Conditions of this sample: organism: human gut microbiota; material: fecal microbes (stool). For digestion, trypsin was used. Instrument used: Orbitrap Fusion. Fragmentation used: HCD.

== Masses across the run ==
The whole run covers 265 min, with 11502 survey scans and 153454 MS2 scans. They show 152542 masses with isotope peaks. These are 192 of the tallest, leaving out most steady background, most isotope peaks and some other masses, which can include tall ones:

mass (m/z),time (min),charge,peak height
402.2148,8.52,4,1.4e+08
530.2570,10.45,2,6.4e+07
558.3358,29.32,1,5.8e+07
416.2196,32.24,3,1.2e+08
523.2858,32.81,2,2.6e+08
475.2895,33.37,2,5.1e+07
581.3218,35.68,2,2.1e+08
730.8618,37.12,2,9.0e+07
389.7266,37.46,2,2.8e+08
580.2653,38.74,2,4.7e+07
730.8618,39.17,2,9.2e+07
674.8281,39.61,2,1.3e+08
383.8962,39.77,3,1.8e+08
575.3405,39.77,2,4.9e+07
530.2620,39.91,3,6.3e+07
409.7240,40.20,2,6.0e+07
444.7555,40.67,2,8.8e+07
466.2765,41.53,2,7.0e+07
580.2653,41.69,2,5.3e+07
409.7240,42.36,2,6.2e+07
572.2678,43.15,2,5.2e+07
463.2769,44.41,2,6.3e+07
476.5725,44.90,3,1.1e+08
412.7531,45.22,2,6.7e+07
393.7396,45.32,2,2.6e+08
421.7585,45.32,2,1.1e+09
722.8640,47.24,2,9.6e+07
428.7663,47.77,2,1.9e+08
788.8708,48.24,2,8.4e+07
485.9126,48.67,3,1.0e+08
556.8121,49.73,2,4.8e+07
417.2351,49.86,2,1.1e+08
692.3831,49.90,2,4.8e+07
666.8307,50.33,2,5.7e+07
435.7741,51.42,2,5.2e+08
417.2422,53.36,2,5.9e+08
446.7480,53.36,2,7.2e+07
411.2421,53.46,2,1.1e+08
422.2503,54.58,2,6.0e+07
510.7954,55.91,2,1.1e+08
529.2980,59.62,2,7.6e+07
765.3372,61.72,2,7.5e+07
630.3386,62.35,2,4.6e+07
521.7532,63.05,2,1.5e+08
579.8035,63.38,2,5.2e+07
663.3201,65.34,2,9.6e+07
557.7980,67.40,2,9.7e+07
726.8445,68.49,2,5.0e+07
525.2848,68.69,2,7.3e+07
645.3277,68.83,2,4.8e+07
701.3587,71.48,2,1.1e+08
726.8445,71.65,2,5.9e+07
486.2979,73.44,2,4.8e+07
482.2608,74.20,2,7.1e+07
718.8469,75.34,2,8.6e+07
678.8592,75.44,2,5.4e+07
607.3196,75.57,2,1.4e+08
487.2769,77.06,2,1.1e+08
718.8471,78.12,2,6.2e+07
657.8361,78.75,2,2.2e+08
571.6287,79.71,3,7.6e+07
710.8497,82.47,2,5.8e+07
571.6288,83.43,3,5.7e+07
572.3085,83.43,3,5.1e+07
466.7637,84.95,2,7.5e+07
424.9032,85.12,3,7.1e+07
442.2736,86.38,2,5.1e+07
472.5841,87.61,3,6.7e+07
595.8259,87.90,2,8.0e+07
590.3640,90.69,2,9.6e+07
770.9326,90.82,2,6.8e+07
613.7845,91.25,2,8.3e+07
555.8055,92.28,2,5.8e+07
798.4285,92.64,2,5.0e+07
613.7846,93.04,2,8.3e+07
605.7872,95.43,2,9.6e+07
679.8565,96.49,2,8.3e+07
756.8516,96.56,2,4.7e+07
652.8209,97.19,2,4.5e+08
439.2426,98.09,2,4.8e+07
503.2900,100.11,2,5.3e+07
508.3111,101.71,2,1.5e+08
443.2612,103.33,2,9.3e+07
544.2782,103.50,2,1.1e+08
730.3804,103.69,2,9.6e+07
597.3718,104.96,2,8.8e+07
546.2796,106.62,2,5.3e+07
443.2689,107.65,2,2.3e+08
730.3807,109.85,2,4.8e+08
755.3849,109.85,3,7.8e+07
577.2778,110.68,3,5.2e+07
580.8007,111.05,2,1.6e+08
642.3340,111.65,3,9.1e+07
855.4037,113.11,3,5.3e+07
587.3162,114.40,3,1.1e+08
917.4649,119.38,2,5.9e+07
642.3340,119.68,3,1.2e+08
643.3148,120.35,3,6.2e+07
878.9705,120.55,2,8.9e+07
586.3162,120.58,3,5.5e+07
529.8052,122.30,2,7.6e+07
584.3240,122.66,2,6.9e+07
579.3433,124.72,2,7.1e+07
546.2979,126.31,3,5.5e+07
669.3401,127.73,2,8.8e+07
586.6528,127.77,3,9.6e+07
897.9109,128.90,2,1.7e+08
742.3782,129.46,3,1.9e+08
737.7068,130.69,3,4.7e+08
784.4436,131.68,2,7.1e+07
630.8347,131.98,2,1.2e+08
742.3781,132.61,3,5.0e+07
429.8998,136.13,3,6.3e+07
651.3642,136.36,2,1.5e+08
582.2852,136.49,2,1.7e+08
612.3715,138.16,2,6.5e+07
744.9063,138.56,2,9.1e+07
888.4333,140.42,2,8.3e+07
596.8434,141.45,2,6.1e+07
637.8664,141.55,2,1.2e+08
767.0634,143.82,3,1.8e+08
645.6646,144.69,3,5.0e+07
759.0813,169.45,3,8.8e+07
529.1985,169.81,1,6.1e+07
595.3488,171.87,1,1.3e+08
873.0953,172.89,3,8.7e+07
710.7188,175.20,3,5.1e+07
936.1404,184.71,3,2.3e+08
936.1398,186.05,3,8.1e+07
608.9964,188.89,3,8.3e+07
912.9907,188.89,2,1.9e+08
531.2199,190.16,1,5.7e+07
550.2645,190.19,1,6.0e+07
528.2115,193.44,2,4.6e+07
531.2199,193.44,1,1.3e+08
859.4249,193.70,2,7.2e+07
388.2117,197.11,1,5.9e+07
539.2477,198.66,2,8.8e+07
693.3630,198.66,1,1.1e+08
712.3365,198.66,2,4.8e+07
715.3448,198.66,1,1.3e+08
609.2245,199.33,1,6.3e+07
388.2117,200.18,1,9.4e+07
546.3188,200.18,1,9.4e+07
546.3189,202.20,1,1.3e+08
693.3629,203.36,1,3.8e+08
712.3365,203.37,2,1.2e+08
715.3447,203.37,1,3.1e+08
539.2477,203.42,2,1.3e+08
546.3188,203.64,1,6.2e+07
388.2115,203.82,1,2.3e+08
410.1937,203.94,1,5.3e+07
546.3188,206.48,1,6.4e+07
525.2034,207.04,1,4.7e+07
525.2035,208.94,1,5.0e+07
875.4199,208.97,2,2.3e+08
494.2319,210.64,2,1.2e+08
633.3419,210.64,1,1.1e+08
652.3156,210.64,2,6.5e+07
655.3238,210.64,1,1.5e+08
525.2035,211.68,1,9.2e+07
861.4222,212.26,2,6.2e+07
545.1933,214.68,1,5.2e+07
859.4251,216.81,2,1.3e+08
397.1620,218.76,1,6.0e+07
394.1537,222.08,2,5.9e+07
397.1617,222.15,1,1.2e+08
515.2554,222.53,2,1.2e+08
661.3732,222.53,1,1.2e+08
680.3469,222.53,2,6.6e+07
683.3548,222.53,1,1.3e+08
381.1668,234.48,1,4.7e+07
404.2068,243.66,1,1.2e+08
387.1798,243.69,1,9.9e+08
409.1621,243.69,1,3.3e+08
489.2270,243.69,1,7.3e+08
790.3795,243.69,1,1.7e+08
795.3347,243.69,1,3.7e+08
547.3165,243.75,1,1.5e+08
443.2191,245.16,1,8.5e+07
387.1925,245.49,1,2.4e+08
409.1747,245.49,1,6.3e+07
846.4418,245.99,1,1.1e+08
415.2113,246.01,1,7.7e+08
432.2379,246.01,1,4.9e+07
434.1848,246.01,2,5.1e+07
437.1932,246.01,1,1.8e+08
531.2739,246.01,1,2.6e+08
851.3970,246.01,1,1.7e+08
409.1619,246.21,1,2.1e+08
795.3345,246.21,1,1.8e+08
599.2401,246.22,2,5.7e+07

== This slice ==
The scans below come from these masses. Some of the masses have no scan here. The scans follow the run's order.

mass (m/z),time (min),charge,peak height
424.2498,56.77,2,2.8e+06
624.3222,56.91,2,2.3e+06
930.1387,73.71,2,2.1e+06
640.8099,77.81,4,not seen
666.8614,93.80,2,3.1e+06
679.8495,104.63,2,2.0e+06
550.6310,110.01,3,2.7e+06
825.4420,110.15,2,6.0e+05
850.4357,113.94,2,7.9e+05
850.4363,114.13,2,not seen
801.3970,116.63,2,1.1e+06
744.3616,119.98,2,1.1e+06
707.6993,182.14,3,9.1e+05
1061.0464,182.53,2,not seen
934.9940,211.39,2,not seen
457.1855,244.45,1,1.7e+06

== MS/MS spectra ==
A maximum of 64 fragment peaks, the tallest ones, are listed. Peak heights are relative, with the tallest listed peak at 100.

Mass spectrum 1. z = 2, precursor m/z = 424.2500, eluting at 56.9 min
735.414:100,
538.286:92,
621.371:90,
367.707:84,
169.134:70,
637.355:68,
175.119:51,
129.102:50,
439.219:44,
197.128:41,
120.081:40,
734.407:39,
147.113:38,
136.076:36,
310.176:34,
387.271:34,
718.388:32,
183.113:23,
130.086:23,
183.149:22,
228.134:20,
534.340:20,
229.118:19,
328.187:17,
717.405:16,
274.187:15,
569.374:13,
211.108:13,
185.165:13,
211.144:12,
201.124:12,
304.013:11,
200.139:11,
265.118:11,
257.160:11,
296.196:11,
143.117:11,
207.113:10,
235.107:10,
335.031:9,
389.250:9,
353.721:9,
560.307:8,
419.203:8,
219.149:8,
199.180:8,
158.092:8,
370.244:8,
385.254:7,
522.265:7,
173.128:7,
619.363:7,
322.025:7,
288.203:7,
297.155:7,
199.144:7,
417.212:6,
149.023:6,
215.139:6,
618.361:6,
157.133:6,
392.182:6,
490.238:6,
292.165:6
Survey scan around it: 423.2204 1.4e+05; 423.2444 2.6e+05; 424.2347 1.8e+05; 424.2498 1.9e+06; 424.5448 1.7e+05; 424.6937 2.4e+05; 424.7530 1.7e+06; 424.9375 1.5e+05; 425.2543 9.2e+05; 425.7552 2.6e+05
Assignments: none made
Proposed sequence: unknown

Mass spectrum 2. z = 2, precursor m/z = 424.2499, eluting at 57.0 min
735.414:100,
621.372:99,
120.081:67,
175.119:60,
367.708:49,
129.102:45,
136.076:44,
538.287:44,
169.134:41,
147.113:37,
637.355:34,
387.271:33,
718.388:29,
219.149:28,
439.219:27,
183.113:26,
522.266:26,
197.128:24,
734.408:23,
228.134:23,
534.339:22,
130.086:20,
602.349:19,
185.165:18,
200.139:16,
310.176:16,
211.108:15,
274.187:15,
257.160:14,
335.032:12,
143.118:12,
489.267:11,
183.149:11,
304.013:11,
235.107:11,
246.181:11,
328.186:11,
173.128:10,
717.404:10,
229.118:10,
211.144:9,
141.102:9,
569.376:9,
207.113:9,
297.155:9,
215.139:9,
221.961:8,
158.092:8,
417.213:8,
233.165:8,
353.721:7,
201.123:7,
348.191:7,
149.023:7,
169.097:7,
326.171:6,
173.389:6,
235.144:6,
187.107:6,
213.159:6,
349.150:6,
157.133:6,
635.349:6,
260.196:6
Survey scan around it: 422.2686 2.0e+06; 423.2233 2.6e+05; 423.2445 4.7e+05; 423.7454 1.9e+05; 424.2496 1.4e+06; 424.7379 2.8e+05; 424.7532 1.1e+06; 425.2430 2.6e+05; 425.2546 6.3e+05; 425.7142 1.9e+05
Assignments: none made
Proposed sequence: unknown

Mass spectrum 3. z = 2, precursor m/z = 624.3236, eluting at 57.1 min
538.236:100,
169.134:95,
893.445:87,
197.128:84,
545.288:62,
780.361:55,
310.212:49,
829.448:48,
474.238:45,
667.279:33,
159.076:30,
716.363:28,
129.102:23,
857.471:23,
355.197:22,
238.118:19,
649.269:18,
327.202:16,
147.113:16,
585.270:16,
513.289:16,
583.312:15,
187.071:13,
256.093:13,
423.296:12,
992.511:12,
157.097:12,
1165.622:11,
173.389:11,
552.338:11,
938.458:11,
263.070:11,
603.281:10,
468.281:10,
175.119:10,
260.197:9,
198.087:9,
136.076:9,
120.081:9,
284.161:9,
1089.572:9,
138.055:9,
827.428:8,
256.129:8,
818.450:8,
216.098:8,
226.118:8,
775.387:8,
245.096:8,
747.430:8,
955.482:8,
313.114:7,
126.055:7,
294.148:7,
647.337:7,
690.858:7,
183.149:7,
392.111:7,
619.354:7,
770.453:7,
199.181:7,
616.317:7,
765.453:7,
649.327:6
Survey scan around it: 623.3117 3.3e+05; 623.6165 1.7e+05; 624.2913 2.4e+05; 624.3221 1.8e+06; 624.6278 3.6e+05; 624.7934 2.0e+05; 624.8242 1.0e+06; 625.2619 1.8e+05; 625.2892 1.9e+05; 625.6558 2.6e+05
Assignments: 147.11 (y1), 294.15 (y2), 538.24 (y4), 667.28 (y5), 780.36 (y6), 893.45 (y7), 992.51 (y8), 1089.57 (y9), 545.29 (y9(2+)), 159.08 (b2), 256.13 (b3), 355.20 (b4), 468.28 (b5), 129.10 (y1-H2O), 474.24 (y4-CH4SO), 603.28 (y5-CH4SO), 649.27 (y5-H2O), 716.36 (y6-CH4SO), 829.45 (y7-CH4SO), 513.29 (y9-CH4SO(2+)), 238.12 (b3-H2O), 327.20 (a4), 284.16 (SPV internal), 310.21 (PVL internal), 423.30 (PVLL internal), 552.34 (PVLLE internal)
Proposed sequence: ASPVLLEPM[+15.9949]M[+15.9949]K
ID confidence: 99%

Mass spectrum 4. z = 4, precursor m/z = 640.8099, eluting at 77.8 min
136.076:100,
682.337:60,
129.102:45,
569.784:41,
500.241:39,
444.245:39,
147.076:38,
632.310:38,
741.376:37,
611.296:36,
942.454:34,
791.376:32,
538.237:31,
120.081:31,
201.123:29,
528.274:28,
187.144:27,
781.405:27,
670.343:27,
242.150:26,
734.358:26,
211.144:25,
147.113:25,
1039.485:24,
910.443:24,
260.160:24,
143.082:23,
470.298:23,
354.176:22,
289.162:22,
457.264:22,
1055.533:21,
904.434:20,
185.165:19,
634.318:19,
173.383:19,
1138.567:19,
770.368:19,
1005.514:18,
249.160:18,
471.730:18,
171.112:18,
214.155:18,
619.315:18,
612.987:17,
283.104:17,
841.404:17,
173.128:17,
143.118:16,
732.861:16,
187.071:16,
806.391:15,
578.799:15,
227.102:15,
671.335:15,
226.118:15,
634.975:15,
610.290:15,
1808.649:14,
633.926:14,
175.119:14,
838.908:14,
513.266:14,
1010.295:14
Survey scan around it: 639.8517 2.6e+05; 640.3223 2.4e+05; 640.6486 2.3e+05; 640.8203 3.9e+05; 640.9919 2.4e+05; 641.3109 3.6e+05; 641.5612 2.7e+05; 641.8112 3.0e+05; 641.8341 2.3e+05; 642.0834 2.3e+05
Assignments: 147.11 (y1), 770.37 (y6), 841.40 (y7), 942.45 (y8), 471.73 (y8(2+)), 1055.53 (y9), 528.27 (y9(2+)), 578.80 (y10(2+)), 444.25 (b4), 670.34 (b6), 741.38 (b7), 904.43 (b8), 129.10 (y1-H2O), 1138.57 (y10-H2O), 569.78 (y10-H2O(2+)), 734.36 (y13-H2O(2+)), 791.38 (y14-H2O(2+)), 136.08 (imm. Y)
Proposed sequence: SKLDPEAYGNQNSTITAEHIEDK
ID confidence: 90%

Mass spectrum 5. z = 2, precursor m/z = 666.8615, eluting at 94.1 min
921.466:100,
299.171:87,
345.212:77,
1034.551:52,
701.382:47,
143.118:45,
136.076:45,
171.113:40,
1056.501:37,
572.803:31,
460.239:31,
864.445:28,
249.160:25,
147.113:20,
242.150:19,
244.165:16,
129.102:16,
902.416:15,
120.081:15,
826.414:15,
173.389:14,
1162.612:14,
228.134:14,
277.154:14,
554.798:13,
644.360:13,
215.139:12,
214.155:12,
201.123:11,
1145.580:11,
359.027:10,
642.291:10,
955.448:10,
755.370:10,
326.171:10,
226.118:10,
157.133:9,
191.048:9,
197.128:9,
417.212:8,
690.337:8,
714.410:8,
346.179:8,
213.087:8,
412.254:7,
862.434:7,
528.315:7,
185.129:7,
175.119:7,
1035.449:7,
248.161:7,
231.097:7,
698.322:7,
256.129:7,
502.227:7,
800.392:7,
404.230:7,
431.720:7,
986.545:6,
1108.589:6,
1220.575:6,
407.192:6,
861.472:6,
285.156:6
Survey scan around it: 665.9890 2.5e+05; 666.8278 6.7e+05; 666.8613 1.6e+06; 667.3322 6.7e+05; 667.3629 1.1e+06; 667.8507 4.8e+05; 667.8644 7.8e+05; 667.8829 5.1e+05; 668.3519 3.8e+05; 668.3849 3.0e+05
Assignments: 147.11 (y1), 248.16 (y2), 345.21 (y3), 460.24 (y4), 644.36 (y6), 701.38 (y7), 864.45 (y8), 921.47 (y9), 1034.55 (y10), 1162.61 (y11), 171.11 (b2), 299.17 (b3), 412.25 (b4), 129.10 (y1-H2O), 1145.58 (y11-NH3), 572.80 (y11-H2O(2+)), 143.12 (a2), 157.13 (AI-CO internal), 185.13 (AI internal), 213.09 (DP internal), 214.16 (QL-CO internal), 228.13 (VQ internal), 242.15 (QL internal), 326.17 (IDP internal), 136.08 (imm. Y)
Proposed sequence: AVQLGYGAIDPTK
ID confidence: 99%

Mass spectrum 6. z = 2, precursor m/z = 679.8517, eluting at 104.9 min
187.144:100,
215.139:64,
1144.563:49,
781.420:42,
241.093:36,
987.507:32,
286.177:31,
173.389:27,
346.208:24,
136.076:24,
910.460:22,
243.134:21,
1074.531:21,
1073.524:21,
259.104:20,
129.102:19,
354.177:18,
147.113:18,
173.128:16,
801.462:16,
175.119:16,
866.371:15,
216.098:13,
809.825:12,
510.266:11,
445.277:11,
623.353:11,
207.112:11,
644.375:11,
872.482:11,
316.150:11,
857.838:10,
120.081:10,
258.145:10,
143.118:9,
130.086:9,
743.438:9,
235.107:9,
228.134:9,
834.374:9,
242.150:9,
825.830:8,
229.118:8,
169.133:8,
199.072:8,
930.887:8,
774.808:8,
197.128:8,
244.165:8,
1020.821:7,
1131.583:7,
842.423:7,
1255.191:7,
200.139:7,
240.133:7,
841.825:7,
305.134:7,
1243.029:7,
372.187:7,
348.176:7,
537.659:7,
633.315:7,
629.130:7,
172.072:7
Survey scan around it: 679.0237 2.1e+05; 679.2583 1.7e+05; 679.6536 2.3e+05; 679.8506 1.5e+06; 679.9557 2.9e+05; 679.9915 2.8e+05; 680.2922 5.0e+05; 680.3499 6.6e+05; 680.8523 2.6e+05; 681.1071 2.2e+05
Assignments: 175.12 (y1), 510.27 (y4), 623.35 (y5), 781.42 (y7), 910.46 (y8), 1073.52 (y9), 1144.56 (y10), 215.14 (b2), 286.18 (b3), 197.13 (b2-H2O), 187.14 (a2), 136.08 (imm. Y), 1074.53 (y9 iso1)
Proposed sequence: TIAYESALAYTR
ID confidence: 99%

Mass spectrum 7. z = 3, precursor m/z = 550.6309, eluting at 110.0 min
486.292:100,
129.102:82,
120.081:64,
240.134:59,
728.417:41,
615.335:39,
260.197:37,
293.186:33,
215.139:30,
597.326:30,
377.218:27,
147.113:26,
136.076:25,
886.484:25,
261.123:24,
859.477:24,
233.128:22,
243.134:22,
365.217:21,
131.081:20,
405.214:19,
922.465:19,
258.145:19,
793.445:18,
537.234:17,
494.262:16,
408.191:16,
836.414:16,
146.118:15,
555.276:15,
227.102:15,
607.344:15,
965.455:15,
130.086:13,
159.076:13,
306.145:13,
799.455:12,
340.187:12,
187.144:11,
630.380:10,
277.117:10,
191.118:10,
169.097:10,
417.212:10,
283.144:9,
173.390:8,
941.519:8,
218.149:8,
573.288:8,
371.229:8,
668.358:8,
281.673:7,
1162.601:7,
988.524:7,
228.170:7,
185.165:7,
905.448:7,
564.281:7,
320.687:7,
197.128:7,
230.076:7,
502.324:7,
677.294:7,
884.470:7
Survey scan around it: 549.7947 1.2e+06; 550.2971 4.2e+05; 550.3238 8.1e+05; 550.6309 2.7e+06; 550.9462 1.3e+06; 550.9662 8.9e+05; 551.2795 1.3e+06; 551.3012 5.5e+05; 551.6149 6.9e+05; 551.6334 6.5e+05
Assignments: 147.11 (y1), 260.20 (y2), 486.29 (y4), 615.34 (y5), 728.42 (y6), 799.46 (y7), 886.48 (y8), 1162.60 (y10), 228.17 (b2), 922.47 (b8), 129.10 (y1-H2O), 130.09 (y1-NH3), 371.23 (y3-H2O), 597.33 (y5-H2O), 573.29 (y10-NH3(2+)), 417.21 (b7-H2O(2+)), 905.45 (b8-NH3), 340.19 (IEP internal), 408.19 (PYF internal), 537.23 (PYFE internal), 120.08 (imm. F), 136.08 (imm. Y)
Proposed sequence: VKPYFESAIEPELK
ID confidence: 99%

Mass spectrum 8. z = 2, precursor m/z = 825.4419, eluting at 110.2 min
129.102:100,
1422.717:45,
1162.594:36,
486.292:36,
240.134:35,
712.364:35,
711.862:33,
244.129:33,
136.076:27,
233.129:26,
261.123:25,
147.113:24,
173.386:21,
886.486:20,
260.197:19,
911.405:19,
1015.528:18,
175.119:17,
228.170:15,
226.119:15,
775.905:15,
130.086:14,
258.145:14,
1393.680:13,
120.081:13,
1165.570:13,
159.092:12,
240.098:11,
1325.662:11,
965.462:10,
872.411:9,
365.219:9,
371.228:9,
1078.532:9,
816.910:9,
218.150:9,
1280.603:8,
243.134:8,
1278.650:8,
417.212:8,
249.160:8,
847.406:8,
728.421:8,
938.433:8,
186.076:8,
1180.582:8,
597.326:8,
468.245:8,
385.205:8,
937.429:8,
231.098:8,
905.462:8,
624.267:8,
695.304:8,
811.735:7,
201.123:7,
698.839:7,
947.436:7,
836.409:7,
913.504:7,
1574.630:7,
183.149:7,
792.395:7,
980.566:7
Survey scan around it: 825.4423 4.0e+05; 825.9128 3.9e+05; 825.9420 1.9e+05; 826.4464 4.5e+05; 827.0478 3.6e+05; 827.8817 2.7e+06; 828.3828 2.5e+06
Same neutral mass as scan 7, in a different charge state and at about the same time. Recurring here: scan 7's b2, y1, y2, y4, y6, y8 and y10.
Assignments: 147.11 (y1), 260.20 (y2), 486.29 (y4), 728.42 (y6), 886.49 (y8), 1015.53 (y9), 1162.59 (y10), 1325.66 (y11), 1422.72 (y12), 711.86 (y12(2+)), 775.91 (y13(2+)), 228.17 (b2), 129.10 (y1-H2O), 130.09 (y1-NH3), 371.23 (y3-H2O), 597.33 (y5-H2O), 417.21 (b7-H2O(2+)), 624.27 (PYFES internal), 695.30 (PYFESA internal), 120.08 (imm. F), 136.08 (imm. Y), 712.36 (y12(2+) iso1)
Proposed sequence: VKPYFESAIEPELK
ID confidence: 99%

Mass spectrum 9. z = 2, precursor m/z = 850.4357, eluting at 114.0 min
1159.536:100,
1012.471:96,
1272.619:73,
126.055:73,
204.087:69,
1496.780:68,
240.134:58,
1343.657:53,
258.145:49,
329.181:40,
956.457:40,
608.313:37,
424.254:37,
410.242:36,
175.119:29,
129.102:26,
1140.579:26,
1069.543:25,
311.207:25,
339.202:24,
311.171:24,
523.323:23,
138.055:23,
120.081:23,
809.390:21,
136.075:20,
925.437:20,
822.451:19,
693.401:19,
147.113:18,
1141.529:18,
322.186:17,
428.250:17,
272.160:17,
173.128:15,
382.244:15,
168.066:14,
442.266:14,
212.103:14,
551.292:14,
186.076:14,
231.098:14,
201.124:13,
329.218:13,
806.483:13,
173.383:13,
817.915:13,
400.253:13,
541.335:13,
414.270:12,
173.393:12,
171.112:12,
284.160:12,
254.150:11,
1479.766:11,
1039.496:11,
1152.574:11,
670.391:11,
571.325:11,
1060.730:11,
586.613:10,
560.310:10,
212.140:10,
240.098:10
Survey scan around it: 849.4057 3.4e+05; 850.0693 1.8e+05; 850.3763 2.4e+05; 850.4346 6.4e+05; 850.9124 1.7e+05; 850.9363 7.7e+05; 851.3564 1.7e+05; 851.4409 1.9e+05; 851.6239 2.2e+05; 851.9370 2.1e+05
Assignments: 175.12 (y1), 322.19 (y2), 551.29 (y4), 608.31 (y5), 925.44 (y6), 1012.47 (y7), 1159.54 (y8), 1272.62 (y9), 1343.66 (y10), 258.15 (b3), 428.25 (b5), 541.34 (b6), 1141.53 (y8-H2O), 240.13 (b3-H2O), 339.20 (b4-H2O), 410.24 (b5-H2O), 523.32 (b6-H2O), 670.39 (b7-H2O), 129.10 (a2), 400.25 (a5), 171.11 (VA internal), 173.13 (TV-CO internal), 201.12 (TV internal), 254.15 (TVA-H2O internal), 272.16 (TVA internal), 329.18 (GTVA internal), 120.08 (imm. F)
Proposed sequence: VGTVALFSN[+203.0794]GTQFR
ID confidence: 90%

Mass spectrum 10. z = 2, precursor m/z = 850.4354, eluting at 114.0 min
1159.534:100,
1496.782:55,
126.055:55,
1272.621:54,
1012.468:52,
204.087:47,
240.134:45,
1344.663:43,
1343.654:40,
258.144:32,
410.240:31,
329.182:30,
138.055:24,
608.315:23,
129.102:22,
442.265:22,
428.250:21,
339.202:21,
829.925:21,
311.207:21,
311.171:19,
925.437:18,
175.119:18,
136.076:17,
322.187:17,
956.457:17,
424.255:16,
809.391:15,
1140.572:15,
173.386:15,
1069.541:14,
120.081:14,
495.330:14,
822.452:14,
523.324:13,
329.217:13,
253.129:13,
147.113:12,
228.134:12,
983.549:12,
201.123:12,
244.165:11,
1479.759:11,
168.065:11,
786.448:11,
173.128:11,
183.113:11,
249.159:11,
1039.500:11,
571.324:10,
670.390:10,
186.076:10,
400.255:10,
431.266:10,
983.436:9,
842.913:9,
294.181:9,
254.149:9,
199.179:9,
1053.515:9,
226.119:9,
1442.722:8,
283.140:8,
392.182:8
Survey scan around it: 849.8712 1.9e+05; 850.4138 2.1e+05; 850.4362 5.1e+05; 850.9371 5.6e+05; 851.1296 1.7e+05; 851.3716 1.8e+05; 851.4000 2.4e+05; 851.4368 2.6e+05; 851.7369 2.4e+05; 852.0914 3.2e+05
The same precursor as scan 9 and at about the same time. Shared peaks include scan 9's y1, y2, y5, y6, y7, y8, y9 and y10.
Assignments: 175.12 (y1), 322.19 (y2), 608.32 (y5), 925.44 (y6), 1012.47 (y7), 1159.53 (y8), 1272.62 (y9), 1343.65 (y10), 1442.72 (y11), 258.14 (b3), 428.25 (b5), 240.13 (b3-H2O), 339.20 (b4-H2O), 410.24 (b5-H2O), 523.32 (b6-H2O), 670.39 (b7-H2O), 129.10 (a2), 400.26 (a5), 173.13 (TV-CO internal), 183.11 (TV-H2O internal), 201.12 (TV internal), 329.18 (GTVA internal), 431.27 (VALF internal), 120.08 (imm. F), 1344.66 (y10 iso1)
Proposed sequence: VGTVALFSN[+203.0794]GTQFR
ID confidence: 90%

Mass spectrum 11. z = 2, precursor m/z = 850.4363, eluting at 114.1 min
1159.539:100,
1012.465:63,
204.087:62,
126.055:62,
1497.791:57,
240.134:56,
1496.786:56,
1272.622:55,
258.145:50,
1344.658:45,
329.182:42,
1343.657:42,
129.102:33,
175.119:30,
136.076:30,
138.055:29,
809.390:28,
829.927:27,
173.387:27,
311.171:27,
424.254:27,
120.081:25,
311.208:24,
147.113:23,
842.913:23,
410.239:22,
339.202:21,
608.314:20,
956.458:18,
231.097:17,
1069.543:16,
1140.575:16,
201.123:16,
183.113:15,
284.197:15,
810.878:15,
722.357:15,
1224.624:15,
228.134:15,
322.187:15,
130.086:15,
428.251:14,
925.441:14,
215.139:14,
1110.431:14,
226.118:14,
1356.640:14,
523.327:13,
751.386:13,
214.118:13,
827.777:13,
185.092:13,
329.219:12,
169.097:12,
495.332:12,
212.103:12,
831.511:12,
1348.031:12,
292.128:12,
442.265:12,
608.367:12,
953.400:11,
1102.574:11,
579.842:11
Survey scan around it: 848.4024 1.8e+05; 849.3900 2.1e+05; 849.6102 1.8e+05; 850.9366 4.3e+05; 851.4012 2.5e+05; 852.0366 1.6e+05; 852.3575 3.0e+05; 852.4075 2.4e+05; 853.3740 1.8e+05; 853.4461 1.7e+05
Same precursor as scan 9 and at about the same time. The peaks in common include that scan's y1, y2, y5, y6, y7, y8, y9 and y10.
Assignments: 175.12 (y1), 322.19 (y2), 608.31 (y5), 925.44 (y6), 1012.47 (y7), 1159.54 (y8), 1272.62 (y9), 1343.66 (y10), 258.15 (b3), 428.25 (b5), 240.13 (b3-H2O), 339.20 (b4-H2O), 410.24 (b5-H2O), 523.33 (b6-H2O), 129.10 (a2), 284.20 (VAL internal), 329.18 (GTVA internal), 120.08 (imm. F), 1344.66 (y10 iso1)
Proposed sequence: VGTVALFSN[+203.0794]GTQFR
ID confidence: 55%
Runners-up: VGTVALFS[+203.0794]NGTQFR 30%
Same sequence; the site is what is uncertain.

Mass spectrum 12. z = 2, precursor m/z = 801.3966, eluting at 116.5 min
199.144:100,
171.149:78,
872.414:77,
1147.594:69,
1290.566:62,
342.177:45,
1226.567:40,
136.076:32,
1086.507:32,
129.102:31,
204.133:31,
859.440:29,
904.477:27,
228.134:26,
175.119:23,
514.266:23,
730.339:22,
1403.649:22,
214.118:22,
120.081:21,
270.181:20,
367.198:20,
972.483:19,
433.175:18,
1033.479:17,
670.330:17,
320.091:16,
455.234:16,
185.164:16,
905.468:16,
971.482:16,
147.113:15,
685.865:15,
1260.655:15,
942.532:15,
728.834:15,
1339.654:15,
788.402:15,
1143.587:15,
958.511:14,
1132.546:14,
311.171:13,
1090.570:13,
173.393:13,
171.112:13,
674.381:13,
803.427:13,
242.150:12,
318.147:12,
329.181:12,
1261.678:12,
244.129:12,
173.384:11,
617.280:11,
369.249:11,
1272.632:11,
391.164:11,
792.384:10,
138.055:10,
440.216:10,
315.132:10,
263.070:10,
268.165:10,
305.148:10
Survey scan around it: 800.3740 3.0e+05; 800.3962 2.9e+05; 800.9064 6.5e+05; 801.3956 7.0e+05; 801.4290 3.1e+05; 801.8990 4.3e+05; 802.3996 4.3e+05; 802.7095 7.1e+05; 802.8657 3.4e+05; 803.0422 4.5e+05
Assignments: 147.11 (y1), 204.13 (y2), 367.20 (y3), 514.27 (y4), 730.34 (y6), 872.41 (y8), 971.48 (y9), 1086.51 (y10), 617.28 (y11(2+)), 1290.57 (y12), 1403.65 (y13), 199.14 (b2), 369.25 (b4), 129.10 (y1-H2O), 1226.57 (y12-CH4SO), 1339.65 (y13-CH4SO), 171.15 (a2), 792.38 (precursor-H2O(2+)), 171.11 (IG internal), 242.15 (VAA internal), 263.07 (M[+15.9949]D internal), 270.18 (VIG internal), 318.15 (IGM[+15.9949] internal), 320.09 (GM[+15.9949]D internal), 329.18 (VAAS internal), 433.18 (IGM[+15.9949]D internal), 120.08 (imm. F), 136.08 (imm. Y), 972.48 (y9 iso1)
Proposed sequence: VVIGM[+15.9949]DVAASEFYGK
ID confidence: 99%
Probable co-eluting peptide: VNQIGSVTESIEAVR [z=2] - 175.12 (y1), 214.12 (b2), 342.18 (b3), 674.38 (y6), 803.43 (y7), 904.48 (y8), 1090.57 (y10), 1147.59 (y11)

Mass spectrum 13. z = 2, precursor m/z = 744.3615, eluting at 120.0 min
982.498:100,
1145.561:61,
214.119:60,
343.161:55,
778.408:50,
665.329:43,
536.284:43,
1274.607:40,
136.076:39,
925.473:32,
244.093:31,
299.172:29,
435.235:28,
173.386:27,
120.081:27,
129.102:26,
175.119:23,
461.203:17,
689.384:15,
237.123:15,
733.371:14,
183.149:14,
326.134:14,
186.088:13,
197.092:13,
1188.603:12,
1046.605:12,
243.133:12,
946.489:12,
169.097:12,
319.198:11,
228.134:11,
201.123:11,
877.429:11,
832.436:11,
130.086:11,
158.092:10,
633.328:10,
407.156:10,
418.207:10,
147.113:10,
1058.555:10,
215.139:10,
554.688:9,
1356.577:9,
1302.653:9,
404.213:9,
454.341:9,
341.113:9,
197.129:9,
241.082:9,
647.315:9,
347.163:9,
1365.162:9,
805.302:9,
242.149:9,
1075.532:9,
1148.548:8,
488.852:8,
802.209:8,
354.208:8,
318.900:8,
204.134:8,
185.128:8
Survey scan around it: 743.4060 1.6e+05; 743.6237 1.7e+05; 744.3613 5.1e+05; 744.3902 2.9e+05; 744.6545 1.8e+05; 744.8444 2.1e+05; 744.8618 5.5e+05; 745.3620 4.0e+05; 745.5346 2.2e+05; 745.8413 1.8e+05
Assignments: 175.12 (y1), 435.24 (y3), 536.28 (y4), 665.33 (y5), 778.41 (y6), 925.47 (y7), 982.50 (y8), 1145.56 (y9), 1274.61 (y10), 214.12 (b2), 343.16 (b3), 158.09 (y1-NH3), 418.21 (y3-NH3), 647.32 (y5-H2O), 197.09 (b2-NH3), 326.13 (b3-NH3), 215.14 (IE-CO internal), 243.13 (IE internal), 244.09 (NE internal), 407.16 (NEY internal), 120.08 (imm. F), 136.08 (imm. Y)
Proposed sequence: VNEYGFIETPYR
ID confidence: 99%

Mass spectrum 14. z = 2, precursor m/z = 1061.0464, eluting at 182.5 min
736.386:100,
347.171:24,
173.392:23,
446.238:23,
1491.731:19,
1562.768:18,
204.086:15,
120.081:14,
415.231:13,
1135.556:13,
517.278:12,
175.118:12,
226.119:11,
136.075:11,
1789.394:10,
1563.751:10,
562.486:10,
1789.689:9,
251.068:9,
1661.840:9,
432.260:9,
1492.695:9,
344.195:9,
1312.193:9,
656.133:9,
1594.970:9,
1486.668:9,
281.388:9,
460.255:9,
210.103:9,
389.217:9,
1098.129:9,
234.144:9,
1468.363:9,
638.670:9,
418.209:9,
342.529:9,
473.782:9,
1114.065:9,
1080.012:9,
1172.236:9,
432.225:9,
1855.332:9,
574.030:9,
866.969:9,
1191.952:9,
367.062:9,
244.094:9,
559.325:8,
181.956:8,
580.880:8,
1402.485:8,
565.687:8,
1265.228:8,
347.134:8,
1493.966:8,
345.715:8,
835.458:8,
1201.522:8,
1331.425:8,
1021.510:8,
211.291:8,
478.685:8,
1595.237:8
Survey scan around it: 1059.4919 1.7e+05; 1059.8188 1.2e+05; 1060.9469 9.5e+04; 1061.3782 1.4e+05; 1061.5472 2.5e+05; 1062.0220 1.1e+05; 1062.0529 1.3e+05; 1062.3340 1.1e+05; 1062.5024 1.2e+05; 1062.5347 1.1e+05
Assignments: 234.14 (y2), 736.39 (y6), 835.46 (y7), 1021.51 (y9), 1135.56 (y10), 1491.73 (y14), 1562.77 (y15), 1661.84 (y16), 389.22 (b4), 460.26 (b5), 559.33 (b6), 432.26 (a5), 347.17 (GFAA internal), 120.08 (imm. F), 136.08 (imm. Y)
Proposed sequence: IGFAAVAGEAVNDAVPELYSK
ID confidence: 90%

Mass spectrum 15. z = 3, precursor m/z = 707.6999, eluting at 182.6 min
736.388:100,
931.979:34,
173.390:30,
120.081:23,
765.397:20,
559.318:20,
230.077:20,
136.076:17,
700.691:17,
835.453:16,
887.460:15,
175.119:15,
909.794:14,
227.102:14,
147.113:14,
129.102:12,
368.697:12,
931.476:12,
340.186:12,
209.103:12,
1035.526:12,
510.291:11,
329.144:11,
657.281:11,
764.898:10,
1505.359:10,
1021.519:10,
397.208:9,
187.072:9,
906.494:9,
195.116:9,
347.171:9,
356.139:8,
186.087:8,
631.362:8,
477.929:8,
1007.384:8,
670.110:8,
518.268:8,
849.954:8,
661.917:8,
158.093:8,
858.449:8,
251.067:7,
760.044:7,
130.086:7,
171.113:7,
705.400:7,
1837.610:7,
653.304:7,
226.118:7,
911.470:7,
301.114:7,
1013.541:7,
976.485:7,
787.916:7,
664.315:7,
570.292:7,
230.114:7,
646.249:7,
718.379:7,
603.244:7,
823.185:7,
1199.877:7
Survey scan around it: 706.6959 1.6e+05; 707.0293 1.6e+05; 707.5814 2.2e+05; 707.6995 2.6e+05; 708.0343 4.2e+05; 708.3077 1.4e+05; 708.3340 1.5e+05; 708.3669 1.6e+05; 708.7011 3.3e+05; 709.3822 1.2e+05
Same neutral mass as scan 14, in a different charge state and at about the same time. Shared peaks include that scan's b6, y6, y7 and y9.
Assignments: 147.11 (y1), 397.21 (y3), 510.29 (y4), 736.39 (y6), 368.70 (y6(2+)), 835.45 (y7), 906.49 (y8), 1021.52 (y9), 171.11 (b2), 559.32 (b6), 887.46 (b10), 129.10 (y1-H2O), 130.09 (y1-NH3), 718.38 (y6-H2O), 301.11 (NDA internal), 329.14 (VND internal), 340.19 (PEL internal), 347.17 (GFAA internal), 120.08 (imm. F), 136.08 (imm. Y)
Proposed sequence: IGFAAVAGEAVNDAVPELYSK
ID confidence: 99%

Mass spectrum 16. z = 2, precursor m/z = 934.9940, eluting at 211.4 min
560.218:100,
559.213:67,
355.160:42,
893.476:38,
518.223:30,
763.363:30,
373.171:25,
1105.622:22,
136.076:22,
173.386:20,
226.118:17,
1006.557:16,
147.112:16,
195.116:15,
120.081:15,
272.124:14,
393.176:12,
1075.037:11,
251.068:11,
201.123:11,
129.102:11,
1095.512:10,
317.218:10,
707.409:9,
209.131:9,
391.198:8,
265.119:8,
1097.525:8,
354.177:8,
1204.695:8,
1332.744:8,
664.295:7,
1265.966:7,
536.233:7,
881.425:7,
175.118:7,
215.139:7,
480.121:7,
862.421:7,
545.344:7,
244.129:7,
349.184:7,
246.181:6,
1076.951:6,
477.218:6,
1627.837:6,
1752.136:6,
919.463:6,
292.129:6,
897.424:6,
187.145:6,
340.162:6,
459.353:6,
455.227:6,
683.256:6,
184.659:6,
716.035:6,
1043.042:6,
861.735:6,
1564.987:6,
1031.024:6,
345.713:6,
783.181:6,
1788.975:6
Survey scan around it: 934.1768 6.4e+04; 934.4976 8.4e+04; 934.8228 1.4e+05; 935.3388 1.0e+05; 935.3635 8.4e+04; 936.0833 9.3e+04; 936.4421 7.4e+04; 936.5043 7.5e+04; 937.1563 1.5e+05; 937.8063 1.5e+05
Assignments: none made
Proposed sequence: none found

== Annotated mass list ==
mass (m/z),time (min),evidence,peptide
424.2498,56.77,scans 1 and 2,unassigned
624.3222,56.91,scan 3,ASPVLLEPM[+15.9949]M[+15.9949]K
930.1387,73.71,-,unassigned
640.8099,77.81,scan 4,SKLDPEAYGNQNSTITAEHIEDK
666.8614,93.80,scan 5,AVQLGYGAIDPTK
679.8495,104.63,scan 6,TIAYESALAYTR
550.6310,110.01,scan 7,VKPYFESAIEPELK
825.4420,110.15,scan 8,VKPYFESAIEPELK
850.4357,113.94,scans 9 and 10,VGTVALFSN[+203.0794]GTQFR
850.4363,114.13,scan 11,VGTVALFSN[+203.0794]GTQFR (site uncertain)
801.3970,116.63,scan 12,VVIGM[+15.9949]DVAASEFYGK
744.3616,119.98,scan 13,VNEYGFIETPYR
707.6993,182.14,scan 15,IGFAAVAGEAVNDAVPELYSK
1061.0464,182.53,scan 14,IGFAAVAGEAVNDAVPELYSK
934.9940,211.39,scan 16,unassigned
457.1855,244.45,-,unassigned